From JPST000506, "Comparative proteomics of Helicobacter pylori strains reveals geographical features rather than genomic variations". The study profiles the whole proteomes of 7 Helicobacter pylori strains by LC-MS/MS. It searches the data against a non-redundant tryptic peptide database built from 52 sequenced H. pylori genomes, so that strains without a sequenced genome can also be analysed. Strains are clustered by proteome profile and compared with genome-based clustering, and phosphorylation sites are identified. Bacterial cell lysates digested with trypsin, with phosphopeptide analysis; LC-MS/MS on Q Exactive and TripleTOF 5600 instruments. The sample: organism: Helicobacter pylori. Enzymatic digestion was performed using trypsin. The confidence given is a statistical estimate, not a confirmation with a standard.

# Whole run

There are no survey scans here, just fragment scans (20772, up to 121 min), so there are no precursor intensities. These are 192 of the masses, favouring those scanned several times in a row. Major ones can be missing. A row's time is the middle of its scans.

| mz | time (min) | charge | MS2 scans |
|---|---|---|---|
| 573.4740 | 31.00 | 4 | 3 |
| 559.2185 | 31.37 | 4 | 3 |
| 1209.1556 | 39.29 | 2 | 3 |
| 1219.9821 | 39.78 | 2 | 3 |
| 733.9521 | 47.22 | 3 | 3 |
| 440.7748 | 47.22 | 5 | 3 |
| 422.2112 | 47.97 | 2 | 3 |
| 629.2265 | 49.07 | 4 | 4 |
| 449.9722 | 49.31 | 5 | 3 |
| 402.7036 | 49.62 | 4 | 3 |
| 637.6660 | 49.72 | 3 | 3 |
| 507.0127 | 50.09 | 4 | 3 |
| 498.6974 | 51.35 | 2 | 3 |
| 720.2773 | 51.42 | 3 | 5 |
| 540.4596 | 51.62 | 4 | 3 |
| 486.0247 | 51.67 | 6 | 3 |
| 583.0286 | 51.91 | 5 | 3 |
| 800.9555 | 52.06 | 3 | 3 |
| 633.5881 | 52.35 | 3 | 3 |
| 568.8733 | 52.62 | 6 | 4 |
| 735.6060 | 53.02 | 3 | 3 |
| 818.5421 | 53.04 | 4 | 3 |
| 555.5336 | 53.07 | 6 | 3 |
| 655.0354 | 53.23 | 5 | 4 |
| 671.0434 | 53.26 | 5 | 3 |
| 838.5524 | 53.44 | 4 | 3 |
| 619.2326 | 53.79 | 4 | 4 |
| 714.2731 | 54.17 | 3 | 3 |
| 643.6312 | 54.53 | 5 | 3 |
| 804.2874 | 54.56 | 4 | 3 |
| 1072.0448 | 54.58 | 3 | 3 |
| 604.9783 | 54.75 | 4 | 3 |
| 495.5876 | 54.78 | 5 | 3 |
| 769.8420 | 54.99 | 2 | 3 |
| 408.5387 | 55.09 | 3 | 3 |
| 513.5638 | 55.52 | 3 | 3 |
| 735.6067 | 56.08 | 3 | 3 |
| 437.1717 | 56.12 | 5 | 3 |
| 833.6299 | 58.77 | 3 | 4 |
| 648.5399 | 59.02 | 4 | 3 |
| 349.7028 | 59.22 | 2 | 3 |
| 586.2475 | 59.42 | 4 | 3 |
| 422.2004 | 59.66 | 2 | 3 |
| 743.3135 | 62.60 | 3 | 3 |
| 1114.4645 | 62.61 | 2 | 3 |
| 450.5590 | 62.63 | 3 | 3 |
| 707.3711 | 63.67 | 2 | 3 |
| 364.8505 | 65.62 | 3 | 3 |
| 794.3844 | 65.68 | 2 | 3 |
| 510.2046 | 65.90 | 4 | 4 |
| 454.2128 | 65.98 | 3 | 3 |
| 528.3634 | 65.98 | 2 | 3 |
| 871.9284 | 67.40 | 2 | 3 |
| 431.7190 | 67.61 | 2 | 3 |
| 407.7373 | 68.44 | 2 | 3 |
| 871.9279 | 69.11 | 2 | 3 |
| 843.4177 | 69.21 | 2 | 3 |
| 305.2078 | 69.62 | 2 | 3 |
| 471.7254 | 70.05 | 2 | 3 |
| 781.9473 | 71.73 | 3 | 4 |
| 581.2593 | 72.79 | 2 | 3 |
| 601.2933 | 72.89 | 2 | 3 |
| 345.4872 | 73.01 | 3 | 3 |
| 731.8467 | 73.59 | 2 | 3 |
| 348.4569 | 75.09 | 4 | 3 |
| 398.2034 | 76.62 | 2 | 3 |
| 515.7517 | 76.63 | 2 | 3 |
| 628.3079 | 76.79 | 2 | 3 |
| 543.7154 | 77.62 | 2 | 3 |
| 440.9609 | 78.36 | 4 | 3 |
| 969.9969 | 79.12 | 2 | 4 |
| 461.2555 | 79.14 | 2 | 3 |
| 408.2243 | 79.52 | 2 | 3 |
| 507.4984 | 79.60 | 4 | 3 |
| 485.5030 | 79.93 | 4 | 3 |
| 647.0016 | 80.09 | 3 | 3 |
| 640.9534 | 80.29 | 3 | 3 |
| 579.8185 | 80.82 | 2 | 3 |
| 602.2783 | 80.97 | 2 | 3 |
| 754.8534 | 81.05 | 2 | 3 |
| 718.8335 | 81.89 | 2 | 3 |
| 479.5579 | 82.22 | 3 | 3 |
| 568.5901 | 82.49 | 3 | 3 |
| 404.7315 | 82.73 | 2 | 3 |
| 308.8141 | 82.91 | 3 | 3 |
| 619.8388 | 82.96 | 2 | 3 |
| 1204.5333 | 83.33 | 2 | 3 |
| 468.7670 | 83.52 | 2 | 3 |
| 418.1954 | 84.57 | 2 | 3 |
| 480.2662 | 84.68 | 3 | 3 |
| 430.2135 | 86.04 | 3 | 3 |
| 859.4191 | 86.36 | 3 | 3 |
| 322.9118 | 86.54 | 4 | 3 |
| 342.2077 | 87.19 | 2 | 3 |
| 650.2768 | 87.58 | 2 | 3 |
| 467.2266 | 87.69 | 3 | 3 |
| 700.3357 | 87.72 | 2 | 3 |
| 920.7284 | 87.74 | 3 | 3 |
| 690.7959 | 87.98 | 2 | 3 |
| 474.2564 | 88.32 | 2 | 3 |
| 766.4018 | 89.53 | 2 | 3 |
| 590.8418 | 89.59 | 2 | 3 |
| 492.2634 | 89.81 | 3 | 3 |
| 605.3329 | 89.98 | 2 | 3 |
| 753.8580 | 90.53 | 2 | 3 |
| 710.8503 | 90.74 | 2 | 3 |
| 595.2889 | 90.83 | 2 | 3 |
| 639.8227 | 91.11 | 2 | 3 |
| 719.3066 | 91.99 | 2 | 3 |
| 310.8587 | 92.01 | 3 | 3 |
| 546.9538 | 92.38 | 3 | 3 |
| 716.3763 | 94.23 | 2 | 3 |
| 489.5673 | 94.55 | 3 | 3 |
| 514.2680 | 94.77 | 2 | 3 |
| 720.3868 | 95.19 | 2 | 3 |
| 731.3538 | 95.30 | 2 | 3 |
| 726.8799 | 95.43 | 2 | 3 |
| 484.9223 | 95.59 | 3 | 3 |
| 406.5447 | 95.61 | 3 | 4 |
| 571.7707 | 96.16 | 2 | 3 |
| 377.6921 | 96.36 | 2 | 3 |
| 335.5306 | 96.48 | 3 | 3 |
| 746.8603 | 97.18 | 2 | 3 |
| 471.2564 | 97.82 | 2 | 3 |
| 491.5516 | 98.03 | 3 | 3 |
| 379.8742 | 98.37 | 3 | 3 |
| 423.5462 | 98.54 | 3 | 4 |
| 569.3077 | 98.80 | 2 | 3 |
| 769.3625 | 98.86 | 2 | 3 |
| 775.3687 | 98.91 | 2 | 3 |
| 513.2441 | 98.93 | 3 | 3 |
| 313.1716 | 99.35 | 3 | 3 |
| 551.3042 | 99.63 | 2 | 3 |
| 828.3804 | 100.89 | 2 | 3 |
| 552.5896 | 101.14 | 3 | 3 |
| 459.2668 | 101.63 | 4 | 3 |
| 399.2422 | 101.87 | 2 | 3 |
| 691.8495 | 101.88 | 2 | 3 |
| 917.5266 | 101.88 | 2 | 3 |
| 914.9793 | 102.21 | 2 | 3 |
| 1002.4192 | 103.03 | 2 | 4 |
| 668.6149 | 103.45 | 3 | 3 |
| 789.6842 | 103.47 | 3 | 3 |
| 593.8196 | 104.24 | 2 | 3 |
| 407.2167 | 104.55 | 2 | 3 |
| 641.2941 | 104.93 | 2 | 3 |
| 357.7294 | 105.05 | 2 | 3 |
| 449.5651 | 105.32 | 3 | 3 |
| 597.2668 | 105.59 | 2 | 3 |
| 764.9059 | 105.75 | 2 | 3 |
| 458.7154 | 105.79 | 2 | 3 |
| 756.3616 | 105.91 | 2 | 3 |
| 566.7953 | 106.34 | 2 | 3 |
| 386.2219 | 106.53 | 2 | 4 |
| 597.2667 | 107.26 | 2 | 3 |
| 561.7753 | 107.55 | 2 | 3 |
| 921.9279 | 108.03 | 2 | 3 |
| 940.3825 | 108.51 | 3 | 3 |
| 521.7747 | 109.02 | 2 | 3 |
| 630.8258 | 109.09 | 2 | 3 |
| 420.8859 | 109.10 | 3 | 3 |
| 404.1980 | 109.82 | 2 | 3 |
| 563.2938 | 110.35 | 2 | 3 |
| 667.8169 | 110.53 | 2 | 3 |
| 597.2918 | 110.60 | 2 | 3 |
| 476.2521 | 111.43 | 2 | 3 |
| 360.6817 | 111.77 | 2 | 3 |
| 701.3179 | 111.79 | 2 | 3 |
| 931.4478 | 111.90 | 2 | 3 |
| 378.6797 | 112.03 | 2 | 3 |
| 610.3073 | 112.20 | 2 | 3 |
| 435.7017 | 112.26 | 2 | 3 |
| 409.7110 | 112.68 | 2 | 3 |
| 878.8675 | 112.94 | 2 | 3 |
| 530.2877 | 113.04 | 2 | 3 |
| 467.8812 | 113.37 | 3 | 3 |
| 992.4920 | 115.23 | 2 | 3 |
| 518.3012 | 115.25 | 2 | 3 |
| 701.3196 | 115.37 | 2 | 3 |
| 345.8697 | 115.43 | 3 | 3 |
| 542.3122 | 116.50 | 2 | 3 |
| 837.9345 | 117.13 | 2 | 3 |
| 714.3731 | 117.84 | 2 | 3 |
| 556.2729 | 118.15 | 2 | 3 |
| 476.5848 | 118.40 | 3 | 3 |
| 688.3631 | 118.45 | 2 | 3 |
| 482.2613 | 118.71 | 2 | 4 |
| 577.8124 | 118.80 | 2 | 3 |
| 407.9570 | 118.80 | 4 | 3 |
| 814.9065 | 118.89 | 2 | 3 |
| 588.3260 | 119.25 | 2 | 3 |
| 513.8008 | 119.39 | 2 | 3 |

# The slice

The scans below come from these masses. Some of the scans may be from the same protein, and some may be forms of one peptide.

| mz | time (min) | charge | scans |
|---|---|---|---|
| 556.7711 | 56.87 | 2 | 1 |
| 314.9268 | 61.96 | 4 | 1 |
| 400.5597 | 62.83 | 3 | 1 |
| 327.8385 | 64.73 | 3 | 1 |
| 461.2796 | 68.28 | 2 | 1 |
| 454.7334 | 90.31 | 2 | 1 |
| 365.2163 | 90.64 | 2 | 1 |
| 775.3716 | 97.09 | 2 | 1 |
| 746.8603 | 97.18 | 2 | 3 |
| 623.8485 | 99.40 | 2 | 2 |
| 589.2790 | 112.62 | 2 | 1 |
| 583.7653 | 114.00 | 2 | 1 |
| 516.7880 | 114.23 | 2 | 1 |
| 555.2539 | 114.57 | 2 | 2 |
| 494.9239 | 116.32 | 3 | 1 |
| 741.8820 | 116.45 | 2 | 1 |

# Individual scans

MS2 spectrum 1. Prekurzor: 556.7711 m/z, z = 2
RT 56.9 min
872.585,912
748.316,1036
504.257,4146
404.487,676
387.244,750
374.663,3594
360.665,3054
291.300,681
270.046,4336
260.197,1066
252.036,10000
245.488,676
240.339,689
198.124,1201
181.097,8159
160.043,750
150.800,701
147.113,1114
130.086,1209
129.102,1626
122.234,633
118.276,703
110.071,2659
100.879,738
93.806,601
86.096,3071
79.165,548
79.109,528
Best hit: not identified

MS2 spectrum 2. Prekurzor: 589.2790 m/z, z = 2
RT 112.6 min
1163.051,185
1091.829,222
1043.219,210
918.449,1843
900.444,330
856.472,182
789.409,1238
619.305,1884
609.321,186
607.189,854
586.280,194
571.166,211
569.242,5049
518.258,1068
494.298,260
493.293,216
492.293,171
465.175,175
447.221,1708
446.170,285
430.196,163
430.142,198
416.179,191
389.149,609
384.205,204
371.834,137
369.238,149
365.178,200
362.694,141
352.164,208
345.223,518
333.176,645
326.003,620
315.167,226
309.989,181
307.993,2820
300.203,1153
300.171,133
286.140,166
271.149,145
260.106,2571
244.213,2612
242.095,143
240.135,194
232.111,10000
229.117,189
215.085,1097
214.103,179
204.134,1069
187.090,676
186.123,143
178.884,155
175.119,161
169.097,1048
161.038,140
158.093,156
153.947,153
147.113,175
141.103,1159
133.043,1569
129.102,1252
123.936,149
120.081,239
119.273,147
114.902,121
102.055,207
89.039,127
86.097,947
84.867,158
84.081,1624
Best hit: C[Carbamidomethyl]VEGITANE[Carbamidomethyl]K - uncertain; alternatively C[Carbamidomethyl]VEGITANEK[Carbamidomethyl] - outside chance
Too few site-determining ions to place the modification firmly.
From: Aspartate ammonia-lyase (aspA, P56149), if the peptide is right
Explained peaks (best match): 232.111 is a2, 260.106 is b2, 619.305 is y5, 918.449 is y8, 447.221 is y3, 84.081 is K-17 immonium, 133.043 is a1, 129.102 is y1-18, 789.409 is y7, 518.258 is y4, 86.097 is L/I immonium, 333.176 is y2, 389.149 is b3, 900.444 is y8-18, 446.170 is b4, 315.167 is y2-18, 102.055 is E immonium, 229.117 is internal VE, 147.113 is y1, 286.140 is internal VEG, 430.196 is y3-17, 242.095 is b2-18

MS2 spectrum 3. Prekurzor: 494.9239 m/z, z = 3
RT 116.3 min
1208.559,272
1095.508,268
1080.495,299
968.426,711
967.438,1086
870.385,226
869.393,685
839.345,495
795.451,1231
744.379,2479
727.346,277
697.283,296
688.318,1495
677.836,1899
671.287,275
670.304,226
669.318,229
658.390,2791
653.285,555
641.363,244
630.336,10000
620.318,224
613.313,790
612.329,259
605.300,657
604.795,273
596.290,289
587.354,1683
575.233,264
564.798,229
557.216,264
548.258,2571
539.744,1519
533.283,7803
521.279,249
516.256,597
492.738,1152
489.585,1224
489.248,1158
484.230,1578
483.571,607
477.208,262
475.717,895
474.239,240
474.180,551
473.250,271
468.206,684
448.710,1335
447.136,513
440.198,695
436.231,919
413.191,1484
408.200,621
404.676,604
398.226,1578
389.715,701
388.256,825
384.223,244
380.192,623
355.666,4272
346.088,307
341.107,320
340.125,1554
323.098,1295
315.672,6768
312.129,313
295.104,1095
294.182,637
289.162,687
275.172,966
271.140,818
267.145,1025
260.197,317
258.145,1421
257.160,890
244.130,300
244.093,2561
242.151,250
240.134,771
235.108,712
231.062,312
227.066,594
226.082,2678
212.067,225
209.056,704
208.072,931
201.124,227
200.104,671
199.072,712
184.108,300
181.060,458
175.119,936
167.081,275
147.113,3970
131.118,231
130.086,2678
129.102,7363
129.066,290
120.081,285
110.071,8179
Best hit: KDDDTLHAAQLQK - secure
From: Class I SAM-dependent methyltransferase (F7218_06015, A0A1Q4NI19)
Explained peaks: 110.071 is H immonium, 129.102 is y1-18, 147.113 is y1, 658.390 is y6, 130.086 is y1-17, 548.258 is b10(2+), 677.836 is y12(2+), 587.354 is y5, 398.226 is y7(2+), 484.230 is b9(2+), 539.744 is b10-17(2+), 688.318 is b6, 413.191 is b7(2+), 258.145 is y2-17, 448.710 is b8(2+), 795.451 is y7, 489.585 is precursor-17(3+) isotope, 489.248 is precursor-17(3+), 967.438 is b9, 275.172 is y2, 475.717 is b9-17(2+), 257.160 is y2-18, 388.256 is y3, 271.140 is internal AAQ, 389.715 is y7-17(2+), 440.198 is b8-17(2+), 294.182 is y5(2+), 408.200 is internal HAAQ, 404.676 is b7-17(2+), 474.180 is b4, 447.136 is internal DDDT, 346.088 is internal DDD, 244.130 is b2, 596.290 is b11-17(2+), 671.287 is b6-17, 604.795 is b11(2+), 1095.508 is b10, 575.233 is b5, 557.216 is b5-18, 641.363 is y6-17, 384.223 is internal AAQL, 669.318 is y12-17(2+), 670.304 is b6-18, 620.318 is y11(2+)

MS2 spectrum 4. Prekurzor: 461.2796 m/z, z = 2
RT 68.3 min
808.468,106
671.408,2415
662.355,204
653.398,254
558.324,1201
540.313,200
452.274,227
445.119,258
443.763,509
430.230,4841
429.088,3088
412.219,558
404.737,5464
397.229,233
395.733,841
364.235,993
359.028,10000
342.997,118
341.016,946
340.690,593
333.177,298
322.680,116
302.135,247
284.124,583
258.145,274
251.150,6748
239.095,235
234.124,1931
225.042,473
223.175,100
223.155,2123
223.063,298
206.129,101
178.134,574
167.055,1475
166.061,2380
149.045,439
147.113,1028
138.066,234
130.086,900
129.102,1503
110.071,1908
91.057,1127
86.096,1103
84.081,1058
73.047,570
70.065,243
Best hit: LHLKPGEK - secure
From: Class I SAM-dependent methyltransferase (F7218_06015, A0A1Q4NI19)
Explained peaks: 251.150 is b2, 404.737 is y7(2+), 430.230 is y4, 671.408 is y6, 223.155 is a2, 110.071 is H immonium, 129.102 is y1-18, 558.324 is y5, 86.096 is L/I immonium, 84.081 is K-17 immonium, 147.113 is y1, 364.235 is b3, 130.086 is y1-17, 395.733 is y7-18(2+), 284.124 is internal PGE, 412.219 is y4-18, 333.177 is y3, 258.145 is y2-18, 653.398 is y6-18, 70.065 is P immonium, 452.274 is precursor-18(2+), 540.313 is y5-18, 808.468 is y7

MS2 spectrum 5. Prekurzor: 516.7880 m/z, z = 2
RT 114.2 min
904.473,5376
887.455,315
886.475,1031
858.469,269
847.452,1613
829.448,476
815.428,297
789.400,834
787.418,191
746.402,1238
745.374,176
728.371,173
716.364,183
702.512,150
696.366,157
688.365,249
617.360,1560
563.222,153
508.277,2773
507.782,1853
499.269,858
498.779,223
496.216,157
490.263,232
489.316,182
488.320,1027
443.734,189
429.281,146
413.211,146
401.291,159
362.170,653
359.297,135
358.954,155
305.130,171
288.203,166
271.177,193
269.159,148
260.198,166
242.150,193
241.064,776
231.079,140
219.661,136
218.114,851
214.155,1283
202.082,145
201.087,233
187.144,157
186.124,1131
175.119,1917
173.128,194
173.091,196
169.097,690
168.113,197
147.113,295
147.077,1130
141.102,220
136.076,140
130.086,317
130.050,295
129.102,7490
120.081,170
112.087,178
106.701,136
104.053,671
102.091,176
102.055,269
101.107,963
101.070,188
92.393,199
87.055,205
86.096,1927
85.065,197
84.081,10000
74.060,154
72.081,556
Best hit: KGTEESLLR - secure
From: Membrane protein (AA973_02010, A0A1A9HAR7)
Explained peaks: 84.081 is K-17 immonium, 904.473 is y8, 508.277 is precursor-17(2+), 86.096 is L/I immonium, 175.119 is y1, 507.782 is precursor-18(2+), 847.452 is y7, 617.360 is y5, 746.402 is y6, 186.124 is b2, 488.320 is y4, 101.107 is a1, 169.097 is b2-17, 829.448 is y7-18, 887.455 is y8-17, 102.055 is E immonium, 168.113 is b2-18, 271.177 is y2-17, 443.734 is y8-18(2+), 112.087 is R-17 immonium, 745.374 is b7, 288.203 is y2, 401.291 is y3, 74.060 is T immonium, 269.159 is b3-18

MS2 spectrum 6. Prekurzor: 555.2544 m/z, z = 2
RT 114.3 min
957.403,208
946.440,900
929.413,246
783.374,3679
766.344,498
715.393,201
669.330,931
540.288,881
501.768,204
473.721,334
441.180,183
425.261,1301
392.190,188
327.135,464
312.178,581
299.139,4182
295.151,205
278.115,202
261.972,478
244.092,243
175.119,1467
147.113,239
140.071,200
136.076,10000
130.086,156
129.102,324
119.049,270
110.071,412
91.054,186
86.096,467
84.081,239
Best hit: YYNEDIHR - secure
From: Polyamine aminopropyltransferase (speE, A0A7K1P121)
Explained peaks: 136.076 is Y immonium, 299.139 is a2, 783.374 is y6, 175.119 is y1, 425.261 is y3, 669.330 is y5, 946.440 is y7, 540.288 is y4, 312.178 is y2, 766.344 is y6-17, 86.096 is L/I immonium, 327.135 is b2, 110.071 is H immonium, 473.721 is y7(2+), 929.413 is y7-17, 244.092 is internal NE, 295.151 is y2-17, 278.115 is internal YN, 392.190 is y6(2+), 441.180 is b3

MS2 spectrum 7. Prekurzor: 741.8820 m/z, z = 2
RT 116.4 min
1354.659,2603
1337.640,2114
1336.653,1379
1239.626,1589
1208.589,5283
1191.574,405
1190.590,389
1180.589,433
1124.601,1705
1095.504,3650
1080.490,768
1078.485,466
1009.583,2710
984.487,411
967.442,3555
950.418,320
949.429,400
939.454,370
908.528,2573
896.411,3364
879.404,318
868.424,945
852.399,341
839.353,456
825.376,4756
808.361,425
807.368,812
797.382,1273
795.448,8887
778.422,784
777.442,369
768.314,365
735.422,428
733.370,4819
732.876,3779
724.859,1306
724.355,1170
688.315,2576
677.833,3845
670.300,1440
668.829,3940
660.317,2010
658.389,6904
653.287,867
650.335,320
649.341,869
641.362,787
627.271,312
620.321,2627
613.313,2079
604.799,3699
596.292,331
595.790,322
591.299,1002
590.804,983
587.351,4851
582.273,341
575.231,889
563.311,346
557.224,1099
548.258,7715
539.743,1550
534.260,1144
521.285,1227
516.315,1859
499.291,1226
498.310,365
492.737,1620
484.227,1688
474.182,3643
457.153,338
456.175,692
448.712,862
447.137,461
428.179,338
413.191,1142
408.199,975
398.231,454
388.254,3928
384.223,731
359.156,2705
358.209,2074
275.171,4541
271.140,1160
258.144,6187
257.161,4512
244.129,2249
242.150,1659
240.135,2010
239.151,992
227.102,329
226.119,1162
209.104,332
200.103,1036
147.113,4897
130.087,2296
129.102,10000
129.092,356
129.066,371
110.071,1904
The same neutral mass as scan 3, at another charge and at about the same time. Shared peaks include scan 3's y2, y3, y5, y6, y7, y7(2+), y11(2+) and y12(2+).
Best hit: KDDDTLHAAQLQK - secure
From: Class I SAM-dependent methyltransferase (F7218_06015, A0A1Q4NI19)
Explained peaks: 129.102 is y1-18, 795.448 is y7, 548.258 is b10(2+), 658.389 is y6, 258.144 is y2-17, 1208.589 is b11, 147.113 is y1, 587.351 is y5, 733.370 is precursor-17(2+), 825.376 is b7, 275.171 is y2, 257.161 is y2-18, 668.829 is b12(2+), 388.254 is y3, 677.833 is y12(2+), 732.876 is precursor-18(2+), 604.799 is b11(2+), 1095.504 is b10, 474.182 is b4, 967.442 is b9, 896.411 is b8, 1009.583 is y9, 359.156 is b3, 620.321 is y11(2+), 1354.659 is y12, 688.315 is b6, 908.528 is y8, 130.087 is y1-17, 244.129 is b2, 1337.640 is y12-17, 660.317 is b12-17(2+), 110.071 is H immonium, 516.315 is y4, 1124.601 is y10, 484.227 is b9(2+), 242.150 is internal QL, 1239.626 is y11, 539.743 is b10-17(2+), 670.300 is b6-18, 1336.653 is b12, 797.382 is a7, 499.291 is y4-17, 226.119 is b2-18, 271.140 is internal AAQ, 413.191 is b7(2+), 557.224 is b5-18, 200.103 is internal AQ, 408.199 is internal HAAQ, 575.231 is b5, 448.712 is b8(2+), 807.368 is b7-18, 641.362 is y6-17, 778.422 is y7-17, 384.223 is internal AAQL, 456.175 is b4-18, 1078.485 is b10-17, 447.137 is internal DDDT, 398.231 is y7(2+), 1180.589 is a11, 1191.574 is b11-17, 949.429 is b9-18, 1190.590 is b11-18, 939.454 is a9, 457.153 is b4-17, 209.104 is internal HA, 596.292 is b11-17(2+), 227.102 is b2-17, 595.790 is b11-18(2+), 950.418 is b9-17

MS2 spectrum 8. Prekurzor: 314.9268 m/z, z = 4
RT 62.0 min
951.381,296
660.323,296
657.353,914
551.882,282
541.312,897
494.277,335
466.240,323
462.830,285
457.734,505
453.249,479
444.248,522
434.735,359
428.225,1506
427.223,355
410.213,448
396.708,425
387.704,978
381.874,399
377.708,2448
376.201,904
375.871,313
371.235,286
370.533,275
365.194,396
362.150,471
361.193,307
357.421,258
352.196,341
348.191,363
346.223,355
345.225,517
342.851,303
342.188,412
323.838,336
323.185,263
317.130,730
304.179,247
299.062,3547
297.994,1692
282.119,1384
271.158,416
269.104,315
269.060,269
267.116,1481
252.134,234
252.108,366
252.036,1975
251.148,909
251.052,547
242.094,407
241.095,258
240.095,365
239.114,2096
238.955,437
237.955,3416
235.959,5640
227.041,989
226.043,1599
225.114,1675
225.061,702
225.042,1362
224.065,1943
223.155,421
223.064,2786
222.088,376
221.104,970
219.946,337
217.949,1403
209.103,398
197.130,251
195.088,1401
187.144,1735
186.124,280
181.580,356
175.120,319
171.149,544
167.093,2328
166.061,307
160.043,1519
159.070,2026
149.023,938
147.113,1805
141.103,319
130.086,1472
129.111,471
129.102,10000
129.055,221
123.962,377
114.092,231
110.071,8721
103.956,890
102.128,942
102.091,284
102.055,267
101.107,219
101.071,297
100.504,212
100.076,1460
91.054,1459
Best hit: LTHINHISH[Carbamidomethyl]K - favoured
From: Competence protein (AA973_05590, A0A024C9F8), if the peptide is right
Explained peaks: 129.102 is y1-18, 110.071 is H immonium, 147.113 is y1, 187.144 is a2, 428.225 is y3, 130.086 is y1-17, 387.704 is y6-18(2+), 541.312 is y4, 444.248 is y7-18(2+), 453.249 is y7(2+), 410.213 is y3-18, 396.708 is y6(2+), 271.158 is y4(2+), 381.874 is y9(3+), 365.194 is internal HIN, 348.191 is y8(3+), 352.196 is b3, 466.240 is internal THIN, 323.185 is y2-18, 197.130 is b2-18, 101.107 is K immonium

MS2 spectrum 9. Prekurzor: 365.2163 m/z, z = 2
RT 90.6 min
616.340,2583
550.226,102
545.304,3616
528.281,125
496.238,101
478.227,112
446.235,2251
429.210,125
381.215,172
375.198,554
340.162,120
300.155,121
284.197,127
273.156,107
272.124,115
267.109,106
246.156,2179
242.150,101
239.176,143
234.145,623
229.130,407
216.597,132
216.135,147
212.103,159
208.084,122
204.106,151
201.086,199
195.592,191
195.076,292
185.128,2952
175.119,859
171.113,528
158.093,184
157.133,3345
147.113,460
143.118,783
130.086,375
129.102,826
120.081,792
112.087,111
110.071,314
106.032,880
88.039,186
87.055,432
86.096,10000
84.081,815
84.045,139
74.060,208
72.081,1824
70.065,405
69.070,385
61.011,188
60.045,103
Best hit: IAVAEAR - secure
From: Small ribosomal subunit protein uS2 (rpsB, P56009)
Explained peaks: 86.096 is L/I immonium, 545.304 is y5, 157.133 is a2, 185.128 is b2, 616.340 is y6, 446.235 is y4, 246.156 is y2, 72.081 is V immonium, 175.119 is y1, 143.118 is internal AV-28, 375.198 is y3, 171.113 is internal AV, 229.130 is y2-17, 201.086 is internal AE, 158.093 is y1-17, 84.045 is E-18 immonium, 284.197 is b3, 429.210 is y4-17, 528.281 is y5-17, 300.155 is internal VAE, 272.124 is internal AEA, 112.087 is R-17 immonium, 273.156 is y5(2+), 242.150 is internal AVA

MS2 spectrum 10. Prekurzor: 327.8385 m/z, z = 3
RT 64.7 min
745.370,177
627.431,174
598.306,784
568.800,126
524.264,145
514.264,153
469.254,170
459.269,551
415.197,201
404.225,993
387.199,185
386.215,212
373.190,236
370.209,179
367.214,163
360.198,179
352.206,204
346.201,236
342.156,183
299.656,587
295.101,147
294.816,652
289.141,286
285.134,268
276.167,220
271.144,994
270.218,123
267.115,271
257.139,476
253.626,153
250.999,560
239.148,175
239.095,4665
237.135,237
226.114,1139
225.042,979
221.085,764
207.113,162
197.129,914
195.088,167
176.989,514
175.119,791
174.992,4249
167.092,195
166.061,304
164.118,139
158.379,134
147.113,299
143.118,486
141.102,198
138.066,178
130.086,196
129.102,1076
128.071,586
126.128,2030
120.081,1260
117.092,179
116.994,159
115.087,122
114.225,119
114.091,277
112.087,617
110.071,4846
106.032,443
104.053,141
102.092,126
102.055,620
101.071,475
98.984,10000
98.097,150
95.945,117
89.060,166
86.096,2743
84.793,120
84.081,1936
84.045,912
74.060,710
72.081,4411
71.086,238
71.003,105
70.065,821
Best hit: VHFGHQTR - probable
From: Small ribosomal subunit protein uS2 (rpsB, P56009)
Explained peaks: 110.071 is H immonium, 72.081 is V immonium, 120.081 is F immonium, 271.144 is y4(2+), 404.225 is y3, 84.045 is Q-17 immonium, 175.119 is y1, 598.306 is y5, 74.060 is T immonium, 294.816 is y7(3+), 112.087 is R-17 immonium, 299.656 is y5(2+), 101.071 is Q immonium, 237.135 is b2, 373.190 is y6(2+), 276.167 is y2, 386.215 is y3-18, 387.199 is y3-17, 342.156 is internal HFG, 745.370 is y6

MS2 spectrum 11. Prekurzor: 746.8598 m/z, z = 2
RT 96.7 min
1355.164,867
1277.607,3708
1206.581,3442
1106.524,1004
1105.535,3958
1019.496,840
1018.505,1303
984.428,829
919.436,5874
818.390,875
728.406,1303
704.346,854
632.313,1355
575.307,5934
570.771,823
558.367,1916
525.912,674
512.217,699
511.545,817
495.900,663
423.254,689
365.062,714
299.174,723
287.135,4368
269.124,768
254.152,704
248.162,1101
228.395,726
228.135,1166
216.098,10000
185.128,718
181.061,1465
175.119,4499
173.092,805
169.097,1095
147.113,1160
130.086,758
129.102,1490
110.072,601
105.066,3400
Best hit: SQATSVTNEPTETK - secure
From: Cag pathogenicity island protein (cag1, A5JGK9)
Explained peaks: 216.098 is b2, 575.307 is y5, 919.436 is y8, 287.135 is b3, 1105.535 is y10, 1206.581 is y11, 129.102 is y1-18, 1018.505 is y9, 147.113 is y1, 248.162 is y2, 818.390 is y7, 704.346 is y6, 173.092 is internal AT, 269.124 is b3-18, 130.086 is y1-17

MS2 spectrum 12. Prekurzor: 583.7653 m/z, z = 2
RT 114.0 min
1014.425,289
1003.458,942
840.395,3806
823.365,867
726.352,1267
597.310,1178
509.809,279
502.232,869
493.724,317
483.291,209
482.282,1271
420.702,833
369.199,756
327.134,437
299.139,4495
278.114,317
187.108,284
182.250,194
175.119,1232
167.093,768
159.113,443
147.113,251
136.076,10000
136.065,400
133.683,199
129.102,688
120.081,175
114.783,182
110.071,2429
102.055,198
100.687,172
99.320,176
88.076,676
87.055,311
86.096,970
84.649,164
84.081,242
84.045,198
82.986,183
Relative to scan 6, the neutral mass is about 57.02 Da heavier. Shared peaks include that scan's b2 and y1. Moved by the same mass: that scan's y2 to 369.199, y3 to 482.282, y4 to 597.310, y5 to 726.352, y6 to 840.395.
Best hit: YYNEDIH[Carbamidomethyl]R - probable
From: Polyamine aminopropyltransferase (speE, A0A7K1P121)
Explained peaks: 136.076 is Y immonium, 299.139 is a2, 840.395 is y6, 110.071 is H immonium, 482.282 is y3, 726.352 is y5, 175.119 is y1, 597.310 is y4, 86.096 is L/I immonium, 1003.458 is y7, 502.232 is y7(2+), 823.365 is y6-17, 420.702 is y6(2+), 369.199 is y2, 327.134 is b2, 493.724 is y7-17(2+), 278.114 is internal YN, 87.055 is N immonium, 102.055 is E immonium, 84.045 is E-18 immonium

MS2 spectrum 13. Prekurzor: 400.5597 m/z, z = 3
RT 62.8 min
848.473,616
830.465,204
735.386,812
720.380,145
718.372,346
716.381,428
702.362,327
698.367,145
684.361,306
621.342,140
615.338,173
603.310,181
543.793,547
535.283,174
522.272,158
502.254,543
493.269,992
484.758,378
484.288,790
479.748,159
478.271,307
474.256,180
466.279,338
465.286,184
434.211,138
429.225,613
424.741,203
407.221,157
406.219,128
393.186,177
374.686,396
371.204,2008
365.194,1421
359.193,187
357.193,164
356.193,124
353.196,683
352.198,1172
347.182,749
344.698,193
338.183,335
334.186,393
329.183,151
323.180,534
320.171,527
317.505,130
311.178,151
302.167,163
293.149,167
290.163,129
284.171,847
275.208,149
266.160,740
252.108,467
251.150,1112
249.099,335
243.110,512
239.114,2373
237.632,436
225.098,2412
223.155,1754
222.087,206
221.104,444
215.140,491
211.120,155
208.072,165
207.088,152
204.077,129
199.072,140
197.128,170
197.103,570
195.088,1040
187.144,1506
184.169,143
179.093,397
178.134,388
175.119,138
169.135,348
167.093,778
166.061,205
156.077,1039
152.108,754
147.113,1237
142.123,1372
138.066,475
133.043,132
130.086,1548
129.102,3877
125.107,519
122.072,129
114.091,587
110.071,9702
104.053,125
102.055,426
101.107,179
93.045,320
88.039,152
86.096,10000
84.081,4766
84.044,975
Best hit: LTHINHISHK - secure
From: Competence protein (AA973_05590, A0A024C9F8)
Explained peaks: 86.096 is L/I immonium, 110.071 is H immonium, 84.081 is K-17 immonium, 129.102 is y1-18, 225.098 is internal SH, 239.114 is internal TH, 371.204 is y3, 223.155 is internal HI-28, 130.086 is y1-17, 187.144 is a2, 365.194 is internal HIN, 147.113 is y1, 352.198 is b3, 251.150 is internal HI, 493.269 is y8(2+), 284.171 is y2, 735.386 is y6, 484.288 is y4, 266.160 is y2-18, 353.196 is y3-18, 848.473 is y7, 197.103 is internal SH-28, 543.793 is y9(2+), 502.254 is internal HINH, 320.171 is internal HIS-18, 215.140 is b2, 252.108 is internal NH, 221.104 is internal TH-18, 716.381 is b6, 334.186 is b3-18, 484.758 is y8-17(2+), 718.372 is y6-17, 466.279 is y4-18, 338.183 is internal HIS, 830.465 is y7-18, 424.741 is y7(2+), 359.193 is y6-18(2+), 465.286 is b4, 101.107 is K immonium, 535.283 is y9-17(2+), 197.128 is b2-18, 302.167 is y5-18(2+), 211.120 is internal TH-28, 207.088 is internal SH-18, 311.178 is y5(2+), 329.183 is y8(3+), 698.367 is b6-18, 621.342 is y5, 290.163 is b5(2+)

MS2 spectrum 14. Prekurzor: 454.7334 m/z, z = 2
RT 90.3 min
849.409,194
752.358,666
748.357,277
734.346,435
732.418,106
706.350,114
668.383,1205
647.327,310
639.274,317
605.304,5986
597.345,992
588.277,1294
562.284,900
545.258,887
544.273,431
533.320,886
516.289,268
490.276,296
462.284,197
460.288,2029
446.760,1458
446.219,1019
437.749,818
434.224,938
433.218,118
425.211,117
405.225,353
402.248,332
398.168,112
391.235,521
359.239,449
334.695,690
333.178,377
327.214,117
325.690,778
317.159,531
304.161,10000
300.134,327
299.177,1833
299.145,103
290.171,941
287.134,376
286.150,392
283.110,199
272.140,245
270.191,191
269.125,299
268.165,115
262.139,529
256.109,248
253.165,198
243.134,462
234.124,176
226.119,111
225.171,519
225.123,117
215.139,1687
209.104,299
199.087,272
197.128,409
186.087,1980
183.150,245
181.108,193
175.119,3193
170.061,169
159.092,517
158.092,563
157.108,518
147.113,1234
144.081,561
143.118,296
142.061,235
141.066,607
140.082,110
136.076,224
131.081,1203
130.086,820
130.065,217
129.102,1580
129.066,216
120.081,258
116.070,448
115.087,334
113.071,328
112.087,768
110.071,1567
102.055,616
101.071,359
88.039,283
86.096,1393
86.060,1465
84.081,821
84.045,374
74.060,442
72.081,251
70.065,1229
Best hit: RLGYDER - secure
From: Class I SAM-dependent methyltransferase (F7218_06015, A0A1Q4NI19)
Explained peaks: 304.161 is y2, 605.304 is b5, 175.119 is y1, 86.096 is L/I immonium, 588.277 is b5-17, 446.219 is precursor-17(2+), 112.087 is R-17 immonium, 752.358 is y6, 102.055 is E immonium, 158.092 is y1-17, 157.108 is y1-18, 734.346 is b6, 286.150 is y2-18, 287.134 is y2-17, 84.045 is E-18 immonium, 639.274 is y5, 490.276 is b4, 88.039 is D immonium, 136.076 is Y immonium, 253.165 is b2-17, 462.284 is a4, 270.191 is b2, 327.214 is b3, 706.350 is a6

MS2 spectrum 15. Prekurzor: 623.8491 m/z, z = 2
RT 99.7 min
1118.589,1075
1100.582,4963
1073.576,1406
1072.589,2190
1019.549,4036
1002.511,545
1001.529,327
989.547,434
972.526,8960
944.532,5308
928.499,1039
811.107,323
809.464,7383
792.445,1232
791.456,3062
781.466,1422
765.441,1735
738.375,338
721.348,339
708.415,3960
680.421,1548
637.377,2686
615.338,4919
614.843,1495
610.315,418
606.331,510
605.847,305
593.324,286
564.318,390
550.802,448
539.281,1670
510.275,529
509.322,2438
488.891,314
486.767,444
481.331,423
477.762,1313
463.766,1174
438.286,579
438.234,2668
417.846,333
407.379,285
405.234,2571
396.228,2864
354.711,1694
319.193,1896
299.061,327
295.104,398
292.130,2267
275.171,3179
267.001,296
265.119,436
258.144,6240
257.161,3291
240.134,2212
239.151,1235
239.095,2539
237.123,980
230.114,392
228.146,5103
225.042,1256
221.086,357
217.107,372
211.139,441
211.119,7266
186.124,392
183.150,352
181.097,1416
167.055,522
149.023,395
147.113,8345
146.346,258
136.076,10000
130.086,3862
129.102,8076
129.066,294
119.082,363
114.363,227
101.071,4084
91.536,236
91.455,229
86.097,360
Best hit: ARPLAQATYQK - secure
From: a variant or close relative of Tryptophan--tRNA ligase (trpS, A0ABD7CDE8)
Explained peaks: 136.076 is Y immonium, 972.526 is b9, 147.113 is y1, 129.102 is y1-18, 809.464 is b8, 211.119 is b2-17, 258.144 is y2-17, 944.532 is a9, 228.146 is b2, 1100.582 is b10, 615.338 is precursor-17(2+), 101.071 is Q immonium, 1019.549 is y9, 708.415 is b7, 130.086 is y1-17, 257.161 is y2-18, 275.171 is y2, 791.456 is b8-18, 396.228 is b8-18(2+), 637.377 is b6, 438.234 is y3, 405.234 is b8(2+), 509.322 is b5, 292.130 is internal YQ, 1072.589 is a10, 319.193 is b6(2+), 354.711 is b7(2+), 539.281 is y4, 680.421 is a7, 614.843 is precursor-18(2+), 781.466 is a8, 477.762 is b9-18(2+), 237.123 is internal TY-28, 438.286 is b4, 510.275 is y9(2+), 550.802 is b10(2+), 486.767 is b9(2+), 265.119 is internal TY, 610.315 is y5, 86.097 is L/I immonium, 721.348 is y6-17, 738.375 is y6

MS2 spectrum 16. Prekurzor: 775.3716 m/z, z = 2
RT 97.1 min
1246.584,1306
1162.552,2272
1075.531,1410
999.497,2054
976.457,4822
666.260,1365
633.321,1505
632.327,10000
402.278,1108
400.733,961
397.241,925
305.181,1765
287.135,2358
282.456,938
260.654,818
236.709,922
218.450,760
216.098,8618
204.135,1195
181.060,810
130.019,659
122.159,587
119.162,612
Best hit: no peptide assigned

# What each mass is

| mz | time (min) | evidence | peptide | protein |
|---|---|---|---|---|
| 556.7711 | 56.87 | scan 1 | no label | - |
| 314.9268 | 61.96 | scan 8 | LTHINHISH[Carbamidomethyl]K (uncertain) | Competence protein (A0A024C9F8), if the peptide is right |
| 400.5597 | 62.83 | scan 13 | LTHINHISHK | Competence protein (A0A024C9F8) |
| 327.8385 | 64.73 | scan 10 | VHFGHQTR | rpsB |
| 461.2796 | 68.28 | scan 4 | LHLKPGEK | Class I SAM-dependent methyltransferase (A0A1Q4NI19) |
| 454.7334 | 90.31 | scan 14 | RLGYDER | Class I SAM-dependent methyltransferase (A0A1Q4NI19) |
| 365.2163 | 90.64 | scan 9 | IAVAEAR | rpsB |
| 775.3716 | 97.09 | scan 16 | no label | - |
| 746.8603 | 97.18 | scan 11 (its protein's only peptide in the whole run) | SQATSVTNEPTETK | cag1 (rests on one peptide) |
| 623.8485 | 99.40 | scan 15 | ARPLAQATYQK | a variant or close relative of trpS |
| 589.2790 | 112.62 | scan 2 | C[Carbamidomethyl]VEGITANE[Carbamidomethyl]K (uncertain) | aspA, if the peptide is right |
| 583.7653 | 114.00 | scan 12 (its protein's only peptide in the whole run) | YYNEDIH[Carbamidomethyl]R | speE (rests on one peptide) |
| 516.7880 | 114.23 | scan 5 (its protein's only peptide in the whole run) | KGTEESLLR | Membrane protein (A0A1A9HAR7) (rests on one peptide) |
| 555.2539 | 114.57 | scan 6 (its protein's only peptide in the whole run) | YYNEDIHR | speE (rests on one peptide) |
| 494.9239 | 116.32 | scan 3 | KDDDTLHAAQLQK | Class I SAM-dependent methyltransferase (A0A1Q4NI19) |
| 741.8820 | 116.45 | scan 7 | KDDDTLHAAQLQK | Class I SAM-dependent methyltransferase (A0A1Q4NI19) |

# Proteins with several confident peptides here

- Scans 3, 4, 7 and 14: 3 peptides of Class I SAM-dependent methyltransferase (F7218_06015, A0A1Q4NI19). These scans cover residues 137-149, 157-164 and 338-344 of its 389 residues.
- Scans 9 and 10: 2 peptides of Small ribosomal subunit protein uS2 (rpsB, P56009). These scans cover residues 12-19 and 169-175 of its 264 residues.